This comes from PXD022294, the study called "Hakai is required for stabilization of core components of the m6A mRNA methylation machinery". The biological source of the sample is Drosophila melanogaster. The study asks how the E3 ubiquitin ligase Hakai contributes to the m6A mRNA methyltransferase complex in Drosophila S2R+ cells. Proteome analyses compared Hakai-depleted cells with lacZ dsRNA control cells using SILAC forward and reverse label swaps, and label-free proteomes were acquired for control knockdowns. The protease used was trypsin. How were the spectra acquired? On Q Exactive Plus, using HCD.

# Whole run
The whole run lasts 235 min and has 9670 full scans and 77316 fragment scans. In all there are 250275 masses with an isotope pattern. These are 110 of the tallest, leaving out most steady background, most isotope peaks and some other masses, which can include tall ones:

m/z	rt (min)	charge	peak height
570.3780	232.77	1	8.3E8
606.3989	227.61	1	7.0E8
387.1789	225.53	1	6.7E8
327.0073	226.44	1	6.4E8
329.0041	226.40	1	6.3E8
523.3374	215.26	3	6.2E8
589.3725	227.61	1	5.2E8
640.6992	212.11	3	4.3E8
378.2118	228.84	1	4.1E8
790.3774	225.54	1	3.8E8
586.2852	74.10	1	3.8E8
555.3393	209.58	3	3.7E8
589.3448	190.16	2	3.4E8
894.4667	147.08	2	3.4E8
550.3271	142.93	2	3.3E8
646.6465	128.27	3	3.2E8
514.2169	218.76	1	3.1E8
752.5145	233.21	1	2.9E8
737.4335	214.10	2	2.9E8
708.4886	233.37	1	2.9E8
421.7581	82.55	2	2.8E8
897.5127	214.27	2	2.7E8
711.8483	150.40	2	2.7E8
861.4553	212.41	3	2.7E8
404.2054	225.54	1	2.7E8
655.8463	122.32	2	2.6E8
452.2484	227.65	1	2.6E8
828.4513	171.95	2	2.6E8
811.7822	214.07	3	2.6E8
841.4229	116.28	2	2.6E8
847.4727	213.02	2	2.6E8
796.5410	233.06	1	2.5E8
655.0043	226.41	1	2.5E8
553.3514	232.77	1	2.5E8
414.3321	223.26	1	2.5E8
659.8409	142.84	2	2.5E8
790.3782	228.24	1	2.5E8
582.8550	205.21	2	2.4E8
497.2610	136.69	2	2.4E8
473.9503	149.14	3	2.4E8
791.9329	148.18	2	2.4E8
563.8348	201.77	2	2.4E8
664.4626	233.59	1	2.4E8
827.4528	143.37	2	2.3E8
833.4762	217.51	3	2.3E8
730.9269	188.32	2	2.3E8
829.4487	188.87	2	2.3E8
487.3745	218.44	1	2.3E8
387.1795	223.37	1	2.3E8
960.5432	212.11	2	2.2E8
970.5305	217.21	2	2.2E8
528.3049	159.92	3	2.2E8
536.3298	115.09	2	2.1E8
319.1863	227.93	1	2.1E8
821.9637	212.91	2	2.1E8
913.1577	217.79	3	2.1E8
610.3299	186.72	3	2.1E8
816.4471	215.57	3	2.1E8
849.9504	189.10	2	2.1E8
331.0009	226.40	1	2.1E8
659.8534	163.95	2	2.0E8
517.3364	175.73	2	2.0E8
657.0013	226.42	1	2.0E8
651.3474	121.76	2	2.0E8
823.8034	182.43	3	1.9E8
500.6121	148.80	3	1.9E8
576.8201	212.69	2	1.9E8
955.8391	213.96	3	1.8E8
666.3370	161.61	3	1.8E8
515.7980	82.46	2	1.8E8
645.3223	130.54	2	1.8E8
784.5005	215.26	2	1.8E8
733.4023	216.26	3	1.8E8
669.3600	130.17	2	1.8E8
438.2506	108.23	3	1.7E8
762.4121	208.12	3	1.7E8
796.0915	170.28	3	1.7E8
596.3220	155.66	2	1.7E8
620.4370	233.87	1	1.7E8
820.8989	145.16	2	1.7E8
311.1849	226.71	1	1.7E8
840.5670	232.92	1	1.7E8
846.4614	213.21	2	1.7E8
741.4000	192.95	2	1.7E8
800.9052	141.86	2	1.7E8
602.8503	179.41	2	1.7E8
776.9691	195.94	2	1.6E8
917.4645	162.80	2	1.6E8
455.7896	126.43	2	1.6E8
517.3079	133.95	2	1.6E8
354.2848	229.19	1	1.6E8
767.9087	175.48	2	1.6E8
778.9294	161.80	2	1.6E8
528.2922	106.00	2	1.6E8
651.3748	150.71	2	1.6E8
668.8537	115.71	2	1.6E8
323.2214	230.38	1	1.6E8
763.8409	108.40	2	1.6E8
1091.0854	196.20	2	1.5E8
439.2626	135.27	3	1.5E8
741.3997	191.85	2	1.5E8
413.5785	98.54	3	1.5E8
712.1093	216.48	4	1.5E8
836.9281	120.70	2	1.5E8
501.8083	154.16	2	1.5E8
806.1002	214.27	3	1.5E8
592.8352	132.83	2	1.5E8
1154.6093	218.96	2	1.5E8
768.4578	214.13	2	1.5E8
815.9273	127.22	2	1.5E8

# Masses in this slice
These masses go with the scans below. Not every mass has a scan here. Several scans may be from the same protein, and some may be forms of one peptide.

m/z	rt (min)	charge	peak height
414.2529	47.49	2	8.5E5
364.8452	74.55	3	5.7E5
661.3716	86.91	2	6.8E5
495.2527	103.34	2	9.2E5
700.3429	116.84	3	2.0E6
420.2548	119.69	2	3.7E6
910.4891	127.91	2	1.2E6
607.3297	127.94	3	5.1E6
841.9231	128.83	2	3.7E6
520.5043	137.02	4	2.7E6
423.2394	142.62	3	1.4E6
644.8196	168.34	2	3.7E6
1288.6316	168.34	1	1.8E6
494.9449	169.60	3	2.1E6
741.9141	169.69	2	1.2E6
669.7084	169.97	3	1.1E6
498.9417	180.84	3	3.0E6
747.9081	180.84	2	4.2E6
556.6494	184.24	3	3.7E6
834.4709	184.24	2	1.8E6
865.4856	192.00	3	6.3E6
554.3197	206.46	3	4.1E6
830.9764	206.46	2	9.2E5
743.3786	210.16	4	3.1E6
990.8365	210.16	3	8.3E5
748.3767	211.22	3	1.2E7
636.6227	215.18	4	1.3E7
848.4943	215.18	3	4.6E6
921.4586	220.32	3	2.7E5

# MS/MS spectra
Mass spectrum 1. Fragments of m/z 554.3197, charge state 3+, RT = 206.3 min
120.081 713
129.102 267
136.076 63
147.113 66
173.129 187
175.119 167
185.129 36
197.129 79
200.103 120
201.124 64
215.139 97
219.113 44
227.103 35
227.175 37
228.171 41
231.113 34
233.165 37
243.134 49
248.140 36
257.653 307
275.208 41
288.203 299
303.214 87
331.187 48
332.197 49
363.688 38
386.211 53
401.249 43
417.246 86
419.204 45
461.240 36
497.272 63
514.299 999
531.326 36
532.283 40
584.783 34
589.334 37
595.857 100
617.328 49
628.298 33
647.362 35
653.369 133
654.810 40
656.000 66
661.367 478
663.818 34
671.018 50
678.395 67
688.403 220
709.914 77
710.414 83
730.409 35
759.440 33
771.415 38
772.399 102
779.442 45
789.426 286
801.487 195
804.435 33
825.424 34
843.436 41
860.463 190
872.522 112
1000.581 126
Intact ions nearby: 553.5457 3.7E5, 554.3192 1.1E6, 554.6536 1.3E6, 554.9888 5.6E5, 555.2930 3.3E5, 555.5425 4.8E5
Peak labels: 175.119 [y_1 +R], 288.203 [y_2 +L], 417.246 [y_3 +E], 514.299 [y_4 +P], 257.653 [y_4^2], 661.367 [y_5 +F], 331.187 [y_5^2], 789.426 [y_6 +Q], 860.463 [y_7 +A], 228.171 [b_2 +VK], 688.403 [b_6], 801.487 [b_7 +L], 401.249 [b_7^2], 872.522 [b_8 +A], 1000.581 [b_9 +Q], 497.272 [y_4-NH3], 771.415 [y_6-H2O], 772.399 [y_6-NH3], 386.211 [y_6-H2O^2], 843.436 [y_7-NH3], 185.129 [internal-LA], 200.103 [internal-AQ], 215.139 [internal-IE-CO], 219.113 [internal-AF], 227.103 [internal-PE], 243.134 [internal-IE], 332.197 [internal-AFL], 461.240 [internal-IEAF], 120.081 [immonium F]
Rank 1: VKIEAFLAQFPELR
Estimated probability: 0.98
From: ATP-dependent RNA helicase (cg5800, Q9VX34)
Another precursor seems to contribute: RFDLHGITC[Nethylmaleimide]SALTFLDKR, 4+, precursor 555.29. Ions: 303.214 [y_2], 419.204 [b_3], 531.326 [y_4], 678.395 [y_5], 779.442 [y_6]

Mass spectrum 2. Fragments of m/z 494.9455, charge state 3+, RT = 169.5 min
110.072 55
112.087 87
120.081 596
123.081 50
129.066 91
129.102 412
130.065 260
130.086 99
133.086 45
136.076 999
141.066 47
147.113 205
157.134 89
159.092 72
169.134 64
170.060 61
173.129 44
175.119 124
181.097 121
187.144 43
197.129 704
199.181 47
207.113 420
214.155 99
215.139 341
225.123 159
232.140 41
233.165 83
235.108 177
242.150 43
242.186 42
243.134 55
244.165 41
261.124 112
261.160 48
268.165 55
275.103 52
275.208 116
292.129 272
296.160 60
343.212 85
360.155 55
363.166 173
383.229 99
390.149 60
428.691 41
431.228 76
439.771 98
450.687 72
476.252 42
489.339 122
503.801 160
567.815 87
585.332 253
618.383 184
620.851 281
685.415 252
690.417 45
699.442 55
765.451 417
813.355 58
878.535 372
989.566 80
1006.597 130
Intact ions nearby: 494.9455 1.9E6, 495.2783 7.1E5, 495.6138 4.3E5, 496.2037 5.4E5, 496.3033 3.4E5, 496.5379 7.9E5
Peak labels: 147.113 [y_1 +K], 275.208 [y_2 +K], 489.339 [y_4 +TL], 618.383 [y_5 +E], 765.451 [y_6 +F], 383.229 [y_6^2], 878.535 [y_7 +I], 439.771 [y_7^2], 1006.597 [y_8 +Q], 503.801 [y_8^2], 585.332 [y_9^2 +Y], 620.851 [y_10^2 +A], 243.134 [b_2 +EL], 129.102 [y_1-H2O], 130.086 [y_1-NH3], 989.566 [y_8-NH3], 225.123 [b_2-H2O], 296.160 [b_3-H2O], 215.139 [a_2], 207.113 [internal-AY-CO], 214.155 [internal-QI-CO], 233.165 [internal-IF-CO], 235.108 [internal-AY], 242.150 [internal-QI], 242.186 [internal-LK], 261.160 [internal-IF], 292.129 [internal-YQ], 363.166 [internal-AYQ], 476.252 [internal-LAYQ], 120.081 [immonium F], 136.076 [immonium Y]
Rank 1: ELAYQIFETLKK
Estimated probability: 0.99
From: ATP-dependent RNA helicase (cg5800, Q9VX34)

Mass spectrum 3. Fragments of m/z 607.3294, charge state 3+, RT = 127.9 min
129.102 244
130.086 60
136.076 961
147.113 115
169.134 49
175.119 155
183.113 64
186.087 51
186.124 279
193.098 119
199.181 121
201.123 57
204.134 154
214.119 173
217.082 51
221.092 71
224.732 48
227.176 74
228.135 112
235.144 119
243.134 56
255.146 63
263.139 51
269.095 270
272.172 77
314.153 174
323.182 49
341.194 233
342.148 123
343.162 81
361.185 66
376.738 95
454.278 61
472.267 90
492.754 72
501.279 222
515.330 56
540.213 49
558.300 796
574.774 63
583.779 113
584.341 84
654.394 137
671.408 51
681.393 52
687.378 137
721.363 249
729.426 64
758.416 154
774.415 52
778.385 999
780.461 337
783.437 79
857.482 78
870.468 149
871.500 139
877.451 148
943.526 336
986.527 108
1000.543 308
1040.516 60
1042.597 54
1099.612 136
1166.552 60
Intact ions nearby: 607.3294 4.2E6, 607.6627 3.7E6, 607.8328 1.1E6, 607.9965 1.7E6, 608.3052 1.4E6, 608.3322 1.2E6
Peak labels: 175.119 [y_1 +R], 272.172 [y_2 +P], 501.279 [y_5 +GAT], 558.300 [y_6 +G], 721.363 [y_7 +Y], 361.185 [y_7^2], 778.385 [y_8 +G], 877.451 [y_9 +V], 1040.516 [y_10 +Y], 228.135 [b_2 +LN], 584.341 [b_5 +LKD], 681.393 [b_6 +P], 780.461 [b_7 +V], 943.526 [b_8 +Y], 472.267 [b_8^2], 1042.597 [b_9 +V], 1099.612 [b_10 +G], 255.146 [y_2-NH3], 214.119 [y_4-NH3^2], 186.087 [internal-GGA], 193.098 [internal-GY-CO], 221.092 [internal-GY], 235.144 [internal-VY-CO], 263.139 [internal-VY], 136.076 [immonium Y]
Rank 1: LNLKDPVYVGYGGATPR
Estimated probability: 0.99
From: ATP-dependent RNA helicase (cg5800, Q9VX34)
Another precursor seems to contribute: C[Nethylmaleimide]LSESIIHGK, 2+, precursor 606.31. Ions: 147.113 [y_1], 204.134 [y_2], 341.194 [y_3], 342.148 [b_2], 454.278 [y_4], 654.394 [y_6], 783.437 [y_7], 870.468 [y_8]

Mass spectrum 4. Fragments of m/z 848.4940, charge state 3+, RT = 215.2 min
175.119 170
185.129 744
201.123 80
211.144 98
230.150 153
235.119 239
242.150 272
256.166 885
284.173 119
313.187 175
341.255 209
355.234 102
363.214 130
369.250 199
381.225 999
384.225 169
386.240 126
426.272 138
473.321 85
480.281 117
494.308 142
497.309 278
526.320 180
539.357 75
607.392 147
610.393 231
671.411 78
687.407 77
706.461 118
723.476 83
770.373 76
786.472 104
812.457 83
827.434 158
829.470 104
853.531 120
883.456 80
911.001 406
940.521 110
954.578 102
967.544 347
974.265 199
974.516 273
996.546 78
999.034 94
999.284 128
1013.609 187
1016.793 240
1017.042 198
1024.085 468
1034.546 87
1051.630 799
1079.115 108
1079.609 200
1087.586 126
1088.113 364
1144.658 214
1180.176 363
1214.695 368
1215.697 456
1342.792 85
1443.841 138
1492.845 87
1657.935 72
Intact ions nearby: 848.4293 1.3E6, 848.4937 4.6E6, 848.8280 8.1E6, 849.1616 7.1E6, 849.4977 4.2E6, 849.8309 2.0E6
Peak labels: 284.173 [y_2 +HK], 381.225 [y_3 +P], 494.308 [y_4 +L], 607.392 [y_5 +L], 706.461 [y_6 +V], 853.531 [y_7 +F], 954.578 [y_8 +T], 1051.630 [y_9 +P], 526.320 [y_9^2], 1214.695 [y_10 +Y], 1342.792 [y_11 +K], 1443.841 [y_12 +T], 1657.935 [y_14 +DV], 829.470 [y_14^2], 911.001 [y_15^2 +Y], 967.544 [y_16^2 +L], 1024.085 [y_17^2 +L], 1088.113 [y_18^2 +Q], 1144.658 [y_19^2 +L], 1180.176 [y_20^2 +A], 1215.697 [y_21^2 +A], 185.129 [b_2 +IA], 256.166 [b_3 +A], 369.250 [b_4 +L], 497.309 [b_5 +Q], 610.393 [b_6 +L], 723.476 [b_7 +L], 1492.845 [b_13], 363.214 [y_3-H2O], 1079.115 [y_18-H2O^2], 1079.609 [y_18-NH3^2], 480.281 [b_5-NH3], 341.255 [a_4], 201.123 [internal-VT], 211.144 [internal-LP], 230.150 [internal-TK], 235.119 [internal-PH], 242.150 [internal-LQ], 313.187 [internal-ALQ], 355.234 [internal-LQL], 384.225 [internal-AALQ], 426.272 [internal-ALQL], 671.411 [internal-PTFVLL]
Rank 1: IAALQLLYDVTKYPTFVLLPHK
Estimated probability: 0.99
From: MMS19 nucleotide excision repair protein (Mms19, Q95U54)

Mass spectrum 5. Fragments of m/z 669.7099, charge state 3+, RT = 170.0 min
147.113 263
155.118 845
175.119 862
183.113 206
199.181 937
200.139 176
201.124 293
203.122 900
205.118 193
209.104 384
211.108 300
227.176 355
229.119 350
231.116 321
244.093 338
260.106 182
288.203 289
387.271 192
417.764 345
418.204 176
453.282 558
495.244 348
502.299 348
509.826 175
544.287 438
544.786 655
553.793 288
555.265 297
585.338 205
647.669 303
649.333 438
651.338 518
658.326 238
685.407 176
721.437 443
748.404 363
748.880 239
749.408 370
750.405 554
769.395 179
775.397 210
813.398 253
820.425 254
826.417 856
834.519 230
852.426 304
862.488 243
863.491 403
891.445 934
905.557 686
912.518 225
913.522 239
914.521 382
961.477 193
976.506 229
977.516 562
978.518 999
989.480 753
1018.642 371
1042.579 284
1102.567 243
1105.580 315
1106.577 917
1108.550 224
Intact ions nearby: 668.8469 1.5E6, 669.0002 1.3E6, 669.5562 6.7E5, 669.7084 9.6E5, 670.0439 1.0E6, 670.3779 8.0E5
Peak labels: 175.119 [y_1 +R], 418.204 [y_3 +QD], 555.265 [y_4 +H], 769.395 [y_6 +TL], 826.417 [y_7 +G], 989.480 [y_8 +Y], 495.244 [y_8^2], 1102.567 [y_9 +L], 721.437 [b_7], 834.519 [b_8 +L], 417.764 [b_8^2], 905.557 [b_9 +A], 453.282 [b_9^2], 1018.642 [b_10 +L], 509.826 [b_10^2]
Rank 1: LRPGSPLLALYGTLHQDR
Estimated probability: 0.99
From: ATP-dependent RNA helicase (cg5800, Q9VX34)

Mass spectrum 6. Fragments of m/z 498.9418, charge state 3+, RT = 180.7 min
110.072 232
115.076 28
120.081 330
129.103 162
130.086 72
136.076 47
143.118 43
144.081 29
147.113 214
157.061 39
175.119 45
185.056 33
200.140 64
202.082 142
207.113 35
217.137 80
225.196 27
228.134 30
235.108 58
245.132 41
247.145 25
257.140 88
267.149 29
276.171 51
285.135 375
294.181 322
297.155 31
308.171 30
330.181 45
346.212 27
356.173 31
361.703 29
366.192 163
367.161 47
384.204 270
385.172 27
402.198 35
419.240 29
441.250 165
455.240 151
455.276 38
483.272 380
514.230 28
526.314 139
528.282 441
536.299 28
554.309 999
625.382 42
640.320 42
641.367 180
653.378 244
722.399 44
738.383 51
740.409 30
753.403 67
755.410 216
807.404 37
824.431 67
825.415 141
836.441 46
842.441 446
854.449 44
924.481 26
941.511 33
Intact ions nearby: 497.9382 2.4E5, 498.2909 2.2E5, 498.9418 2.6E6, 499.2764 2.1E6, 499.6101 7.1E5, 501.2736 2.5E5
Peak labels: 147.113 [y_1 +K], 294.181 [y_2 +F], 441.250 [y_3 +F], 528.282 [y_4 +S], 641.367 [y_5 +L], 755.410 [y_6 +N], 842.441 [y_7 +S], 941.511 [y_8 +V], 285.135 [b_2 +HF], 384.204 [b_3 +V], 483.272 [b_4 +V], 554.309 [b_5 +A], 653.378 [b_6 +V], 740.409 [b_7 +S], 854.449 [b_8 +N], 129.103 [y_1-H2O], 130.086 [y_1-NH3], 276.171 [y_2-H2O], 738.383 [y_6-NH3], 824.431 [y_7-H2O], 825.415 [y_7-NH3], 924.481 [y_8-NH3], 366.192 [b_3-H2O], 536.299 [b_5-H2O], 722.399 [b_7-H2O], 361.703 [b_7-H2O^2], 836.441 [b_8-H2O], 257.140 [a_2], 455.276 [a_4], 526.314 [a_5], 625.382 [a_6], 200.140 [internal-NL-CO], 202.082 [internal-SN], 207.113 [internal-SF-CO], 228.134 [internal-NL], 235.108 [internal-SF], 247.145 [internal-FV], 346.212 [internal-FVV], 402.198 [internal-SNLS], 110.072 [immonium H], 120.081 [immonium F]
Rank 1: HFVVAVSNLSFFK
Estimated probability: 0.99
From: AT30094p (Dmel\CG31717, Q8T8T9)

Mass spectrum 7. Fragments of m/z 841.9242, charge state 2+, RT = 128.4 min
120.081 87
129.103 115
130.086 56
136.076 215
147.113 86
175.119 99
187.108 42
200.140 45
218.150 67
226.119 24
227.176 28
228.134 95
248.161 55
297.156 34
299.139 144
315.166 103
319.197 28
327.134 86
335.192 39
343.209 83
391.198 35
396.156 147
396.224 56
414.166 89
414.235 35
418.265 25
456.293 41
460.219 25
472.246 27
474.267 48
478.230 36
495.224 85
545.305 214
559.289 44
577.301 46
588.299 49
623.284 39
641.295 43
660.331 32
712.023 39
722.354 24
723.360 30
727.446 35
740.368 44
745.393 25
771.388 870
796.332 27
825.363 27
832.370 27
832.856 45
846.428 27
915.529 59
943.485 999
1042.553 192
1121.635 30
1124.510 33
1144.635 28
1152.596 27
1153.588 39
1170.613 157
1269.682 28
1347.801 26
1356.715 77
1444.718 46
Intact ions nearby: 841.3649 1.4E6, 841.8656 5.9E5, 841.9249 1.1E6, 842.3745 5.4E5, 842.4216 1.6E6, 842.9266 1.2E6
Peak labels: 175.119 [y_1 +R], 474.267 [y_4 +PTT], 545.305 [y_5 +A], 660.331 [y_6 +D], 846.428 [y_8 +SV], 943.485 [y_9 +P], 472.246 [y_9^2], 1042.553 [y_10 +V], 1170.613 [y_11 +Q], 1269.682 [y_12 +V], 1356.715 [y_13 +S], 327.134 [b_2 +YY], 414.166 [b_3 +S], 641.295 [b_5 +VQ], 740.368 [b_6 +V], 1152.596 [y_11-H2O], 1153.588 [y_11-NH3], 577.301 [y_11-NH3^2], 396.156 [b_3-H2O], 495.224 [b_4-H2O], 623.284 [b_5-H2O], 722.354 [b_6-H2O], 299.139 [a_2], 187.108 [internal-SV], 200.140 [internal-VQ-CO], 228.134 [internal-VQ], 297.156 [internal-SVQ-H2O], 315.166 [internal-SVQ], 414.235 [internal-SVQV], 478.230 [internal-YSVQ], 136.076 [immonium Y]
Rank 1: YYSVQVPSVDAPTTR
Estimated probability: 0.99
From: Protein KRTCAP2 homolog (CG31460, Q8INQ7)

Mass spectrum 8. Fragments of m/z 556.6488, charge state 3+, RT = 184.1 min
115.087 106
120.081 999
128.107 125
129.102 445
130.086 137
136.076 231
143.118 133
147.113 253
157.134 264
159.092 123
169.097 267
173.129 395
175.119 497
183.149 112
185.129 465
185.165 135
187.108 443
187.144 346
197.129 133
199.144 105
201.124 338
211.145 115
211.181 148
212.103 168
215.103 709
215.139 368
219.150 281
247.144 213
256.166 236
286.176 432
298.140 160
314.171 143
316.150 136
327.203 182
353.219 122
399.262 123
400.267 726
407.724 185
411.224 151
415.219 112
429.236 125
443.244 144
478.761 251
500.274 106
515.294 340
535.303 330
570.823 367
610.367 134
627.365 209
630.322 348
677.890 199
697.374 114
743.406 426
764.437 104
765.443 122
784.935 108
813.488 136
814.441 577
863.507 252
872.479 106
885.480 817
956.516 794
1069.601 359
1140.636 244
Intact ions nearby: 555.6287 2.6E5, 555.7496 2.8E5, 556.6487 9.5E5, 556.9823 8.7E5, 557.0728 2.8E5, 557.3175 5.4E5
Peak labels: 175.119 [y_1 +R], 400.267 [y_3 +PK], 515.294 [y_4 +D], 630.322 [y_5 +D], 743.406 [y_6 +L], 814.441 [y_7 +A], 407.724 [y_7^2], 885.480 [y_8 +A], 443.244 [y_8^2], 956.516 [y_9 +A], 478.761 [y_9^2], 1069.601 [y_10 +L], 535.303 [y_10^2], 1140.636 [y_11 +A], 570.823 [y_11^2], 627.365 [y_12^2 +L], 677.890 [y_13^2 +T], 784.935 [y_15^2 +DV], 215.103 [b_2 +VD], 314.171 [b_3 +V], 415.219 [b_4 +T], 187.108 [a_2], 286.176 [a_3], 157.134 [internal-LA-CO], 173.129 [internal-VT-CO], 185.129 [internal-LA], 187.144 [internal-TL-CO], 197.129 [internal-TL-H2O], 201.124 [internal-VT], 215.139 [internal-TL], 256.166 [internal-ALA], 298.140 [internal-DVT-H2O], 316.150 [internal-DVT], 327.203 [internal-ALAA], 399.262 [internal-TLAL], 429.236 [internal-DVTL]
Rank 1: VDVTLALAAALDDPKR
Estimated probability: 0.99
From: MMS19 nucleotide excision repair protein (Mms19, Q95U54)

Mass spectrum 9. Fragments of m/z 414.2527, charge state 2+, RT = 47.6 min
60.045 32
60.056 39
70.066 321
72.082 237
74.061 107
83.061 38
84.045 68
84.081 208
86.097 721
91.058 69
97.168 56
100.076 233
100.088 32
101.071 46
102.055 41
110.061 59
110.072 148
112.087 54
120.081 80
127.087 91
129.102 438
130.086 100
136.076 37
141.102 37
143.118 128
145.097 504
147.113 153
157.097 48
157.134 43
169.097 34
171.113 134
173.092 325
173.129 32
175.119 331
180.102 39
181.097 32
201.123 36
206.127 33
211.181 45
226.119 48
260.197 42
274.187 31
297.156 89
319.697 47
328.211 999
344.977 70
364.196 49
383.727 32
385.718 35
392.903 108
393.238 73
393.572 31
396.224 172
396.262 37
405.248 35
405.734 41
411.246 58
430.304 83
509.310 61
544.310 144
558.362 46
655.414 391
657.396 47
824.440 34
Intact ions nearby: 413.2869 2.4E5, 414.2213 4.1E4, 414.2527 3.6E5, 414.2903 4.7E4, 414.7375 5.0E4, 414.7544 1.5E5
Peak labels: 147.113 [y_1 +K], 260.197 [y_2 +I], 430.304 [y_4 +AV], 558.362 [y_5 +Q], 655.414 [y_6 +P], 328.211 [y_6^2], 173.092 [b_2 +AT], 129.102 [y_1-H2O], 130.086 [y_1-NH3], 319.697 [y_6-NH3^2], 145.097 [a_2], 405.248 [p-H2O^2], 143.118 [internal-AV-CO], 171.113 [internal-AV], 226.119 [internal-PQ], 297.156 [internal-PQA], 396.224 [internal-PQAV], 509.310 [internal-PQAVI], 70.066 [immonium P], 72.082 [immonium V], 74.061 [immonium T], 84.045 [immonium Q-NH3], 84.081 [immonium K-NH3], 86.097 [immonium L/I], 101.071 [immonium Q]
Rank 1: ATPQAVIK
Estimated probability: 0.75
From: MMS19 nucleotide excision repair protein (Mms19, Q95U54), if the peptide is right

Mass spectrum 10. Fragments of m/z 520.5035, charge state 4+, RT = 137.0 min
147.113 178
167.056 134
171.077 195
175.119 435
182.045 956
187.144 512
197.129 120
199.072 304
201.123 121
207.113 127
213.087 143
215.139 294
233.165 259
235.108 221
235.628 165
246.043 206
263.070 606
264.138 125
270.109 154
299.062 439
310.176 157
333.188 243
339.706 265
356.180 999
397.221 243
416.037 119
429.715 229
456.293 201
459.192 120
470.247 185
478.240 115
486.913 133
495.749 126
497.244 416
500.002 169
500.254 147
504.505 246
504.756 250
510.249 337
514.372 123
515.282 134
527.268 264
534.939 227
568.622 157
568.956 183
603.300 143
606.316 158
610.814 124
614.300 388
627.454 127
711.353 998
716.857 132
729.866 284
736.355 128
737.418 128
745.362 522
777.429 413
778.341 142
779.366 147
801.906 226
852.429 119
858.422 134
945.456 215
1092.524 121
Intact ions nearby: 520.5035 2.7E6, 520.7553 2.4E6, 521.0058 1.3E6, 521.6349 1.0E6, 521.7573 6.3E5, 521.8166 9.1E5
Peak labels: 175.119 [y_1 +R], 333.188 [y_3 +AS], 470.247 [y_4 +H], 235.628 [y_4^2], 527.268 [y_5 +G], 264.138 [y_5^2], 614.300 [y_6 +S], 711.353 [y_7 +P], 356.180 [y_7^2], 858.422 [y_8 +F], 429.715 [y_8^2], 945.456 [y_9 +S], 1092.524 [y_10 +F], 610.814 [y_11^2 +K], 716.857 [y_13^2 +PD], 478.240 [y_13^3], 745.362 [y_14^2 +G], 497.244 [y_14^3], 801.906 [y_15^2 +I], 534.939 [y_15^3], 852.429 [y_16^2 +T], 568.622 [y_16^3], 606.316 [y_17^3 +L], 263.070 [b_2 +DM[Oxidation]], 736.355 [y_14-H2O^2], 199.072 [b_2-CH4SO], 459.192 [b_4-H2O], 504.505 [p-CH4SO^4], 187.144 [internal-LT-CO], 197.129 [internal-LT-H2O], 207.113 [internal-FS-CO], 213.087 [internal-PD], 215.139 [internal-LT], 235.108 [internal-FS], 270.109 [internal-GPD], 504.756 [p-CH4SO^4 M+1], 568.956 [y_16^3 M+1]
Rank 1: DM[Oxidation]LTIGPDKFSFPSGHASR
Estimated probability: 0.99
From: AT30094p (Dmel\CG31717, Q8T8T9)

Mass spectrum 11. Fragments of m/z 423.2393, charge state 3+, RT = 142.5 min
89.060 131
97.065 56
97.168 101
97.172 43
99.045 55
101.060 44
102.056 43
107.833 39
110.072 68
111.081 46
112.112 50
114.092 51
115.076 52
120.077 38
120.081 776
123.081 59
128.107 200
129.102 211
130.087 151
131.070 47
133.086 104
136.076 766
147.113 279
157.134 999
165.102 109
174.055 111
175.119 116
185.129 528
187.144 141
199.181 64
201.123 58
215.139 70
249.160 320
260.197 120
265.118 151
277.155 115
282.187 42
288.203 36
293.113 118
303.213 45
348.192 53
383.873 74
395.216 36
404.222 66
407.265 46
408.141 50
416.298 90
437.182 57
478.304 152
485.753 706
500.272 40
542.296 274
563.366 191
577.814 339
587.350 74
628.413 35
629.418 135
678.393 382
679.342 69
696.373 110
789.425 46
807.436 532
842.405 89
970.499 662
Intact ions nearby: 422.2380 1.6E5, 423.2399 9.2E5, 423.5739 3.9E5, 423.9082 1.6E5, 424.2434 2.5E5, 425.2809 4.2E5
Peak labels: 147.113 [y_1 +K], 303.213 [y_2 +R], 416.298 [y_3 +L], 563.366 [y_4 +F], 282.187 [y_4^2], 678.393 [y_5 +D], 807.436 [y_6 +E], 404.222 [y_6^2], 970.499 [y_7 +Y], 485.753 [y_7^2], 542.296 [y_8^2 +I], 577.814 [y_9^2 +A], 185.129 [b_2 +IA], 129.102 [y_1-H2O], 130.087 [y_1-NH3], 789.425 [y_6-H2O], 395.216 [y_6-H2O^2], 157.134 [a_2], 249.160 [internal-IY-CO], 265.118 [internal-YE-CO], 277.155 [internal-IY], 293.113 [internal-YE], 348.192 [internal-AIY], 408.141 [internal-YED], 102.056 [immonium E], 120.081 [immonium F], 136.076 [immonium Y]
Rank 1: IAIYEDFLRK
Estimated probability: 0.99
From: ATP-dependent RNA helicase (cg5800, Q9VX34)

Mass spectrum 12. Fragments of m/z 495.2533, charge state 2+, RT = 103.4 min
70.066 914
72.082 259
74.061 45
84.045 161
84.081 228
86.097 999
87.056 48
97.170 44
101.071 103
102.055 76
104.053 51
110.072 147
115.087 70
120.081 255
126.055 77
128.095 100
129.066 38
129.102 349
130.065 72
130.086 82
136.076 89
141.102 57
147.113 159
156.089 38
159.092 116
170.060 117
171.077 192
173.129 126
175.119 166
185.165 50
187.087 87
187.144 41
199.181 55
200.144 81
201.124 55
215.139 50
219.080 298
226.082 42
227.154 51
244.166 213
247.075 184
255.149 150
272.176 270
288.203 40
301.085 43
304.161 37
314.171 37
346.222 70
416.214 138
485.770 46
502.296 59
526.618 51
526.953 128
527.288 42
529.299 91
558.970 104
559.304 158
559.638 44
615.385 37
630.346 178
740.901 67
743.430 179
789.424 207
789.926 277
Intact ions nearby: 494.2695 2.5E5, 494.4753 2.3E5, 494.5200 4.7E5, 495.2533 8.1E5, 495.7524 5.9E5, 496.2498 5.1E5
Peak labels: 147.113 [y_1 +K], 416.214 [y_4 +GPD], 529.299 [y_5 +I], 630.346 [y_6 +T], 743.430 [y_7 +L], 247.075 [b_2 +DM], 129.102 [y_1-H2O], 130.086 [y_1-NH3], 219.080 [a_2], 70.066 [immonium P], 74.061 [immonium T], 84.081 [immonium K-NH3], 86.097 [immonium L/I], 104.053 [immonium M]
Rank 1: DMLTIGPDK
Estimated probability: 0.99
From: AT30094p (Dmel\CG31717, Q8T8T9)

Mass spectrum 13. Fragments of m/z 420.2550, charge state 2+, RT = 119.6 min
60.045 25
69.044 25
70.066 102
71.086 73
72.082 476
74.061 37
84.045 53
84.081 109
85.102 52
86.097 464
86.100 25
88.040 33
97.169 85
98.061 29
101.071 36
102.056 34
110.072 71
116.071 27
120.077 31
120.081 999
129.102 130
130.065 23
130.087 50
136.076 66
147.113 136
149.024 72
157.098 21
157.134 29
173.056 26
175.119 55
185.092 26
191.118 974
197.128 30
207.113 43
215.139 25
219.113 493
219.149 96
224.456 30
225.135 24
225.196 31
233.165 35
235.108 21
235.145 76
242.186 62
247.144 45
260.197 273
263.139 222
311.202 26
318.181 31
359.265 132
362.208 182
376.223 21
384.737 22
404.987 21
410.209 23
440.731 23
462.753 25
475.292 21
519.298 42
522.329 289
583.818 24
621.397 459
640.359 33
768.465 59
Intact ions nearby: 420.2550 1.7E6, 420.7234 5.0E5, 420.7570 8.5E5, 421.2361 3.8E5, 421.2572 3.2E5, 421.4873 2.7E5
Peak labels: 147.113 [y_1 +K], 260.197 [y_2 +L], 359.265 [y_3 +V], 522.329 [y_4 +Y], 621.397 [y_5 +V], 311.202 [y_5^2], 768.465 [y_6 +F], 384.737 [y_6^2], 219.113 [b_2 +AF], 318.181 [b_3 +V], 129.102 [y_1-H2O], 130.087 [y_1-NH3], 242.186 [y_2-H2O], 376.223 [y_6-NH3^2], 191.118 [a_2], 219.149 [internal-FV-CO], 235.145 [internal-VY-CO], 247.144 [internal-FV], 263.139 [internal-VY], 362.208 [internal-VYV], 410.209 [internal-FVY], 475.292 [internal-VYVL], 72.082 [immonium V], 84.081 [immonium K-NH3], 86.097 [immonium L/I], 120.081 [immonium F], 136.076 [immonium Y]
Rank 1: AFVYVLK
Estimated probability: 0.99
From: MMS19 nucleotide excision repair protein (Mms19, Q95U54)

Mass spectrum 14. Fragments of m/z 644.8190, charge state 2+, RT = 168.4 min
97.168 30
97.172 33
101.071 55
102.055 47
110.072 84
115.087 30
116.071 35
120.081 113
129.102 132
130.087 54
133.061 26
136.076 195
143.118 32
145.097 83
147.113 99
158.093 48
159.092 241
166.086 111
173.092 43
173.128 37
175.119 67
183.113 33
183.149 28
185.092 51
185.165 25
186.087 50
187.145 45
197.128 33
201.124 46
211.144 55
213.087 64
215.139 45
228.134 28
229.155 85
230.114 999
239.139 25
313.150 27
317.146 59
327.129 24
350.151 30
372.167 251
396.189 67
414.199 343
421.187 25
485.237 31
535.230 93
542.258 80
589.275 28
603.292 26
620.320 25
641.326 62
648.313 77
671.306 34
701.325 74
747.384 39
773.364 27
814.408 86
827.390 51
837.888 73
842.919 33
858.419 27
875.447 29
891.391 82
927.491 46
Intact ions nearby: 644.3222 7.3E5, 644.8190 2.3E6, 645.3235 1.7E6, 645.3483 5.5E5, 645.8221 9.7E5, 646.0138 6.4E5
Peak labels: 133.061 [y_1 +N], 230.114 [y_2 +P], 317.146 [y_3 +S], 414.199 [y_4 +P], 485.237 [y_5 +A], 542.258 [y_6 +G], 641.326 [y_7 +V], 186.087 [b_2 +NA], 372.167 [b_3 +W], 535.230 [b_4 +Y], 648.313 [b_5 +L], 747.384 [b_6 +V], 875.447 [b_8 +GA], 213.087 [y_2-NH3], 396.189 [y_4-H2O], 858.419 [b_8-NH3], 158.093 [a_2], 620.320 [a_5], 185.092 [internal-PS], 228.134 [internal-VGA], 313.150 [internal-GAPS], 350.151 [internal-WY], 421.187 [internal-AWY], 136.076 [immonium Y], 159.092 [immonium W]
Rank 1: NAWYLVGAPSPN
Estimated probability: 0.99
From: MMS19 nucleotide excision repair protein (Mms19, Q95U54)

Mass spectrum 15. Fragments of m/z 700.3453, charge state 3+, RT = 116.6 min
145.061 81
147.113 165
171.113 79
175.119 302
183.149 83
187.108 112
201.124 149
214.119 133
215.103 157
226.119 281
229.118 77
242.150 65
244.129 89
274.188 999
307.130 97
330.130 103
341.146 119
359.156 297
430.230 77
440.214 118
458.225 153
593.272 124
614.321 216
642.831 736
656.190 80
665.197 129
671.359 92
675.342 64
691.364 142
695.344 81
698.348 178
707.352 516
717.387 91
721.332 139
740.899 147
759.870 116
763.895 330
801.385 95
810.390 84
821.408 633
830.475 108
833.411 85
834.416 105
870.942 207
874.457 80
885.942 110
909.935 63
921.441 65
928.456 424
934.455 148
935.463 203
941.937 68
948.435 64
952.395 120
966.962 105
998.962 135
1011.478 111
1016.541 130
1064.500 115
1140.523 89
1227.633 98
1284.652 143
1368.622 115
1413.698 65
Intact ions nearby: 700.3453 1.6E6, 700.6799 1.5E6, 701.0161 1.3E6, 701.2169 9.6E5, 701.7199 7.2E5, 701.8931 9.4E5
Peak labels: -
Rank 1: no peptide assigned

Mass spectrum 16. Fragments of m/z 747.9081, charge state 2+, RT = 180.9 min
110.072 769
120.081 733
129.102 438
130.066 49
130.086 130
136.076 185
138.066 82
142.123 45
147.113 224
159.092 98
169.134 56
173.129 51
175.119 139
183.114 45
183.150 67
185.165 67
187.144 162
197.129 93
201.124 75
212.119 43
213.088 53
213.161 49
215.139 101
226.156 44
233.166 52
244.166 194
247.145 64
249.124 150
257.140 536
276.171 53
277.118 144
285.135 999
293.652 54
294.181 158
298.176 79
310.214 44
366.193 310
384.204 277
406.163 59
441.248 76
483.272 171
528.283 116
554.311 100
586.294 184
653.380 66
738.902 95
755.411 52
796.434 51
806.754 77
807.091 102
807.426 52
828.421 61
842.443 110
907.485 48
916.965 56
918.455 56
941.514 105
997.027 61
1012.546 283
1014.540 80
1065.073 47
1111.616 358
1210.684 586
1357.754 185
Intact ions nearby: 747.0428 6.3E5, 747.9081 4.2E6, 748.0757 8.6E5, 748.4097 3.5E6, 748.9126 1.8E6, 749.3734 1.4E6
The same neutral mass as scan 6, in a different charge state and at about the same time. Recurring here: scan 6's b_6, y_1, y_2, y_3, y_4, y_6, y_7 and y_8.
Peak labels: 147.113 [y_1 +K], 294.181 [y_2 +F], 441.248 [y_3 +F], 528.283 [y_4 +S], 755.411 [y_6 +NL], 842.443 [y_7 +S], 941.514 [y_8 +V], 1012.546 [y_9 +A], 1111.616 [y_10 +V], 1210.684 [y_11 +V], 1357.754 [y_12 +F], 285.135 [b_2 +HF], 384.204 [b_3 +V], 483.272 [b_4 +V], 554.311 [b_5 +A], 653.380 [b_6 +V], 129.102 [y_1-H2O], 130.086 [y_1-NH3], 276.171 [y_2-H2O], 366.193 [b_3-H2O], 257.140 [a_2], 738.902 [p-H2O^2], 173.129 [internal-LS-CO], 183.114 [internal-LS-H2O], 201.124 [internal-LS], 247.145 [internal-FV], 110.072 [immonium H], 120.081 [immonium F]
Rank 1: HFVVAVSNLSFFK
Estimated probability: 0.99
From: AT30094p (Dmel\CG31717, Q8T8T9)

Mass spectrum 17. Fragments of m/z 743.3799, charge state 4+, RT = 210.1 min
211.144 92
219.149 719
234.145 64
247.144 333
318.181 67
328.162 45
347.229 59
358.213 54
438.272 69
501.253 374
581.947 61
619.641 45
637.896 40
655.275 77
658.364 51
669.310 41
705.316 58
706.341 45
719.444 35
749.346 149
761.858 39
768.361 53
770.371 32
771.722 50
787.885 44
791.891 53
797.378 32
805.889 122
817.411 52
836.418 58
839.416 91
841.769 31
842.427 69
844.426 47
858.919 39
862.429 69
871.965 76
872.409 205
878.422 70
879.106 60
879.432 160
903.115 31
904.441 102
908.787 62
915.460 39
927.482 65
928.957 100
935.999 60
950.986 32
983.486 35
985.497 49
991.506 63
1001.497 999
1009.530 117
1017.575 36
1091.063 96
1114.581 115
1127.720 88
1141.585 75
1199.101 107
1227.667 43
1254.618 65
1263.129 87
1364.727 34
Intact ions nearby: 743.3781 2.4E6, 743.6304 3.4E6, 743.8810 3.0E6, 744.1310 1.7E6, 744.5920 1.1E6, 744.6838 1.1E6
Peak labels: 234.145 [y_2 +SK], 347.229 [y_3 +L], 817.411 [y_6 +C[Nethylmaleimide]LE], 904.441 [y_7 +S], 1001.497 [y_8 +P], 501.253 [y_8^2], 1114.581 [y_9 +I], 1227.667 [y_10 +L], 1364.727 [y_11 +H], 871.965 [y_15^2], 935.999 [y_16^2 +Q], 1009.530 [y_17^2 +F], 1091.063 [y_18^2 +Y], 1141.585 [y_19^2 +T], 1199.101 [y_20^2 +D], 1263.129 [y_21^2 +Q], 842.427 [y_21^3], 908.787 [y_23^3 +AQ], 247.144 [b_2 +FV], 318.181 [b_3 +A], 768.361 [b_13^2], 872.409 [b_15^2 +AH], 581.947 [b_15^3], 928.957 [b_16^2 +L], 619.641 [b_16^3], 985.497 [b_17^2 +I], 983.486 [y_8-H2O], 927.482 [y_16-NH3^2], 1254.618 [y_21-NH3^2], 219.149 [a_2], 211.144 [internal-IP], 328.162 [internal-AQQ], 655.275 [internal-PSC[Nethylmaleimide]LE]
Rank 1: FVAQQDTYFQGHLAHLIPSC[Nethylmaleimide]LELSK
Estimated probability: 0.90
From: MMS19 nucleotide excision repair protein (Mms19, Q95U54)

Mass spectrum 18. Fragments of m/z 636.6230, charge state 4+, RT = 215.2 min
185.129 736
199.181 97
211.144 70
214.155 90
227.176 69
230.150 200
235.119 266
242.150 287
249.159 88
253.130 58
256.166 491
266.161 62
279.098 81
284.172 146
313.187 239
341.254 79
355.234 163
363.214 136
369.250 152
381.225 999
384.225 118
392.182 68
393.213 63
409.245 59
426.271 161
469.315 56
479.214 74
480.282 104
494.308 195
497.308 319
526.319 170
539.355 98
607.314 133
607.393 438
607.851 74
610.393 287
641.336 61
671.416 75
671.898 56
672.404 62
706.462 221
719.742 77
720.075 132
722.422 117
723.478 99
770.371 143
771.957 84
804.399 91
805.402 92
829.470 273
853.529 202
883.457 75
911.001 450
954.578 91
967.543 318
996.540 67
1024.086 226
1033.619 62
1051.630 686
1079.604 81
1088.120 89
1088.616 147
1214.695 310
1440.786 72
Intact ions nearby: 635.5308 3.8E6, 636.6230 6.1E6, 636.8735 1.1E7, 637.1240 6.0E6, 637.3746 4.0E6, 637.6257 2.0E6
Same neutral mass as scan 4, in a different charge state and at about the same time. Recurring here: that scan's y_9, y_9^2, y_10, y_14^2, y_15^2, y_16^2, y_17^2 and y_18^2.
Peak labels: 284.172 [y_2 +HK], 381.225 [y_3 +P], 494.308 [y_4 +L], 607.393 [y_5 +L], 706.462 [y_6 +V], 853.529 [y_7 +F], 954.578 [y_8 +T], 1051.630 [y_9 +P], 526.319 [y_9^2], 1214.695 [y_10 +Y], 607.851 [y_10^2], 671.898 [y_11^2 +K], 722.422 [y_12^2 +T], 771.957 [y_13^2 +V], 829.470 [y_14^2 +D], 911.001 [y_15^2 +Y], 967.543 [y_16^2 +L], 1024.086 [y_17^2 +L], 1088.120 [y_18^2 +Q], 185.129 [b_2 +IA], 256.166 [b_3 +A], 369.250 [b_4 +L], 497.308 [b_5 +Q], 610.393 [b_6 +L], 723.478 [b_7 +L], 266.161 [y_2-H2O], 363.214 [y_3-H2O], 1033.619 [y_9-H2O], 1079.604 [y_18-NH3^2], 480.282 [b_5-NH3], 341.254 [a_4], 469.315 [a_5], 199.181 [internal-LL-CO], 211.144 [internal-LP], 214.155 [internal-LQ-CO], 227.176 [internal-LL], 230.150 [internal-TK], 235.119 [internal-PH], 242.150 [internal-LQ], 279.098 [internal-YD], 313.187 [internal-ALQ], 355.234 [internal-LQL], 384.225 [internal-AALQ], 392.182 [internal-LYD], 393.213 [internal-TKY], 426.271 [internal-ALQL], 479.214 [internal-YDVT], 671.416 [internal-PTFVLL], 672.404 [y_11^2 M+1], 1088.616 [y_18^2 M+1]
Rank 1: IAALQLLYDVTKYPTFVLLPHK
Estimated probability: 0.99
From: MMS19 nucleotide excision repair protein (Mms19, Q95U54)

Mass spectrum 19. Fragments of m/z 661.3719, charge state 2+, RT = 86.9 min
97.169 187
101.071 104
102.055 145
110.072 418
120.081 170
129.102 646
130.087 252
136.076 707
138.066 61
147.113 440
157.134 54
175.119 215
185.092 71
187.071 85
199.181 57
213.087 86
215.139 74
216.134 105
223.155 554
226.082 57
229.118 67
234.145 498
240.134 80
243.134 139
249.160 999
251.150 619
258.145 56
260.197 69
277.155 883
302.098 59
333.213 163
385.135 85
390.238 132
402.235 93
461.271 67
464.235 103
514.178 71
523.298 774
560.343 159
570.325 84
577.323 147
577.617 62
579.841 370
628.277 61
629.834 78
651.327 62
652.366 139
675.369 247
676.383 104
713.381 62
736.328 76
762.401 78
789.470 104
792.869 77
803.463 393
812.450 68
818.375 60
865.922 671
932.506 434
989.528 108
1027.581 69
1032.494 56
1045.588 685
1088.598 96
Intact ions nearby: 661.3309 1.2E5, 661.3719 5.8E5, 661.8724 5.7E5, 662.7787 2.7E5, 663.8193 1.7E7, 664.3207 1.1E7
Peak labels: 147.113 [y_1 +K], 234.145 [y_2 +S], 333.213 [y_3 +V], 461.271 [y_4 +Q], 560.343 [y_5 +V], 675.369 [y_6 +D], 803.463 [y_7 +K], 402.235 [y_7^2], 932.506 [y_8 +E], 1045.588 [y_9 +L], 523.298 [y_9^2], 579.841 [y_10^2 +L], 277.155 [b_2 +YL], 390.238 [b_3 +L], 762.401 [b_6 +EKD], 989.528 [b_8 +VQ], 1088.598 [b_9 +V], 129.102 [y_1-H2O], 130.087 [y_1-NH3], 216.134 [y_2-H2O], 1027.581 [y_9-H2O], 249.160 [a_2], 652.366 [p-H2O^2], 215.139 [internal-LE-CO], 240.134 [internal-EK-H2O], 243.134 [internal-LE], 258.145 [internal-EK], 101.071 [immonium Q], 102.055 [immonium E], 136.076 [immonium Y]
Rank 1: YLLEKDVQVSK
Estimated probability: 0.99
From: AT30094p (Dmel\CG31717, Q8T8T9)

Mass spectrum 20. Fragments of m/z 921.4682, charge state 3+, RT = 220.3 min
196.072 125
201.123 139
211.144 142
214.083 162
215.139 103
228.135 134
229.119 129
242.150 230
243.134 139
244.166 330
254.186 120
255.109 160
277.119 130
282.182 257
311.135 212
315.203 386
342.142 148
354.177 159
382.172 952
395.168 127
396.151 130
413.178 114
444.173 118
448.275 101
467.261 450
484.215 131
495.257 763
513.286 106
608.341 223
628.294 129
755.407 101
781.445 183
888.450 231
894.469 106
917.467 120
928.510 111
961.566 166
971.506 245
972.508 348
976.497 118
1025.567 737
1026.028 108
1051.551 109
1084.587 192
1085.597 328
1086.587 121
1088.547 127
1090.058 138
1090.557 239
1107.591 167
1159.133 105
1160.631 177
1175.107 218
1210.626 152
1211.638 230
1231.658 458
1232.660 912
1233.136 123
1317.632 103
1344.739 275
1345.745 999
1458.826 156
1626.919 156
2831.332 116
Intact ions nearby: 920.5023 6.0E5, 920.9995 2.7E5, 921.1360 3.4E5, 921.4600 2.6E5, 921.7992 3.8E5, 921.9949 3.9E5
Peak labels: -
Rank 1: unassigned

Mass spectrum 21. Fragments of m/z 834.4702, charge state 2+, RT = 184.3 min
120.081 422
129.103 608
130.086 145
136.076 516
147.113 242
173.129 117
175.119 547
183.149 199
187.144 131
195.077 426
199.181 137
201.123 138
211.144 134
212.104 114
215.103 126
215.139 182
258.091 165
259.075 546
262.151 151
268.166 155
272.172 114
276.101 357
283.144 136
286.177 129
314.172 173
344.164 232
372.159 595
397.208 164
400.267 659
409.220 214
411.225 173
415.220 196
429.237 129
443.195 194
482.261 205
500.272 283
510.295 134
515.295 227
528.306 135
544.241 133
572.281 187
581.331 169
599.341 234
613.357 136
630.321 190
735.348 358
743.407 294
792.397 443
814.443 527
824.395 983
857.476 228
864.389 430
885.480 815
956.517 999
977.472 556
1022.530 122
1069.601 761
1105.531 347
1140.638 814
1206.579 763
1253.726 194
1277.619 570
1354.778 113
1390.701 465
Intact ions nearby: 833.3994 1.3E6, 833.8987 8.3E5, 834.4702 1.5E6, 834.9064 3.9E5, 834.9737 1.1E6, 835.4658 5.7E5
Same neutral mass as scan 8, at another charge and at about the same time. Recurring here: that scan's y_4, y_5, y_6, y_7, y_8, y_9, y_10 and y_11.
Peak labels: 175.119 [y_1 +R], 400.267 [y_3 +PK], 515.295 [y_4 +D], 630.321 [y_5 +D], 743.407 [y_6 +L], 814.443 [y_7 +A], 885.480 [y_8 +A], 956.517 [y_9 +A], 1069.601 [y_10 +L], 1140.638 [y_11 +A], 1253.726 [y_12 +L], 1354.778 [y_13 +T], 215.103 [b_2 +VD], 314.172 [b_3 +V], 415.220 [b_4 +T], 528.306 [b_5 +L], 599.341 [b_6 +A], 397.208 [b_4-H2O], 510.295 [b_5-H2O], 581.331 [b_6-H2O], 286.177 [a_3], 429.237 [internal-DVTL]
Rank 1: VDVTLALAAALDDPKR
Estimated probability: 0.99
From: MMS19 nucleotide excision repair protein (Mms19, Q95U54)

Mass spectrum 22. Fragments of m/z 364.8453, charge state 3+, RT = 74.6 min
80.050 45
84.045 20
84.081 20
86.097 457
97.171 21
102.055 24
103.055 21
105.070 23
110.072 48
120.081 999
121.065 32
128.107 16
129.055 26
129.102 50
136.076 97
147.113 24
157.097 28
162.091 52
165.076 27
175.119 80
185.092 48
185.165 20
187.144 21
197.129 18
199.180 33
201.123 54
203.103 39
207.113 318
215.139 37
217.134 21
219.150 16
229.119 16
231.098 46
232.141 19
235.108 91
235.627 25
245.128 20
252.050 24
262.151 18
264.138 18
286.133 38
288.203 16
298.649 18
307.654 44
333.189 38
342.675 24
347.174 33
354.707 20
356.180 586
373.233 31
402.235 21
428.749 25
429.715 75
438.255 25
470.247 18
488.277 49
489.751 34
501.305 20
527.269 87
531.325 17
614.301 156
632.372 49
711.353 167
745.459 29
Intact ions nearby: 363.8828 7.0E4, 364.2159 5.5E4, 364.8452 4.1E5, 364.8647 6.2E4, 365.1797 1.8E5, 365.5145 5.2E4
Against scan 10, this peptide measures about 986.47 Da lighter. The peaks in common include that scan's y_4, y_4^2, y_5, y_5^2, y_6, y_7, y_7^2 and y_8^2.
Peak labels: 175.119 [y_1 +R], 262.151 [y_2 +S], 333.189 [y_3 +A], 470.247 [y_4 +H], 235.627 [y_4^2], 527.269 [y_5 +G], 264.138 [y_5^2], 614.301 [y_6 +S], 307.654 [y_6^2], 711.353 [y_7 +P], 356.180 [y_7^2], 429.715 [y_8^2 +F], 235.108 [b_2 +FS], 298.649 [y_6-H2O^2], 347.174 [y_7-H2O^2], 207.113 [a_2], 157.097 [internal-PS-CO], 185.092 [internal-PS], 217.134 [internal-FP-CO], 245.128 [internal-FP], 110.072 [immonium H], 120.081 [immonium F]
Rank 1: FSFPSGHASR
Estimated probability: 0.99
From: AT30094p (Dmel\CG31717, Q8T8T9)

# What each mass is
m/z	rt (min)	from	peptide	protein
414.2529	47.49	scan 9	ATPQAVIK (uncertain)	Mms19, if the peptide is right
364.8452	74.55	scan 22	FSFPSGHASR	AT30094p (Q8T8T9)
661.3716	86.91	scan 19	YLLEKDVQVSK	AT30094p (Q8T8T9)
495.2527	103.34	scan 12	DMLTIGPDK	AT30094p (Q8T8T9)
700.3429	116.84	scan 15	no label	-
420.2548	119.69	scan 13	AFVYVLK	Mms19
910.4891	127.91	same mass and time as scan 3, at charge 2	LNLKDPVYVGYGGATPR	ATP-dependent RNA helicase (Q9VX34)
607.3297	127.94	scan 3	LNLKDPVYVGYGGATPR	ATP-dependent RNA helicase (Q9VX34)
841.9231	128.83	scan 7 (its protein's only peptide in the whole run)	YYSVQVPSVDAPTTR	CG31460 (rests on one peptide)
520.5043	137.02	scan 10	DM[Oxidation]LTIGPDKFSFPSGHASR	AT30094p (Q8T8T9)
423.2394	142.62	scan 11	IAIYEDFLRK	ATP-dependent RNA helicase (Q9VX34)
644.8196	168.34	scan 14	NAWYLVGAPSPN	Mms19
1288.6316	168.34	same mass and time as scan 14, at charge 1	NAWYLVGAPSPN	Mms19
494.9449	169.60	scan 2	ELAYQIFETLKK	ATP-dependent RNA helicase (Q9VX34)
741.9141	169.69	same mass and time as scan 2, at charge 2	ELAYQIFETLKK	ATP-dependent RNA helicase (Q9VX34)
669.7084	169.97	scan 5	LRPGSPLLALYGTLHQDR	ATP-dependent RNA helicase (Q9VX34)
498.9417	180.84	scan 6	HFVVAVSNLSFFK	AT30094p (Q8T8T9)
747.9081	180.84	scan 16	HFVVAVSNLSFFK	AT30094p (Q8T8T9)
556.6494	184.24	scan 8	VDVTLALAAALDDPKR	Mms19
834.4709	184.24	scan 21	VDVTLALAAALDDPKR	Mms19
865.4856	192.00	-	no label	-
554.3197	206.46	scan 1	VKIEAFLAQFPELR	ATP-dependent RNA helicase (Q9VX34)
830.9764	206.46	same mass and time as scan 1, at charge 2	VKIEAFLAQFPELR	ATP-dependent RNA helicase (Q9VX34)
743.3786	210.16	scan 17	FVAQQDTYFQGHLAHLIPSC[Nethylmaleimide]LELSK	Mms19
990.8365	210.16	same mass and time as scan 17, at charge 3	FVAQQDTYFQGHLAHLIPSC[Nethylmaleimide]LELSK	Mms19
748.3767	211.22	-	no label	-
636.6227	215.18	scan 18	IAALQLLYDVTKYPTFVLLPHK	Mms19
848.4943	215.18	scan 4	IAALQLLYDVTKYPTFVLLPHK	Mms19
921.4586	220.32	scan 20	no label	-

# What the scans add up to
- Scans 1, 2, 3, 5 and 11: 5 peptides of ATP-dependent RNA helicase (cg5800, Q9VX34). These scans cover residues 155-166, 269-285, 355-372, 374-383 and 473-486 of its 826 residues.
- Scans 4, 8, 13, 14, 17, 18 and 21: 5 peptides of MMS19 nucleotide excision repair protein (Mms19, Q95U54). These scans cover residues 818-824, 865-889, 900-937 and 948-959 of its 959 residues. Scan 9 may belong here too.
- Scans 6, 10, 12, 16, 19 and 22: 5 peptides of AT30094p (Dmel\CG31717, Q8T8T9). These scans cover residues 10-33 and 102-120 of its 204 residues.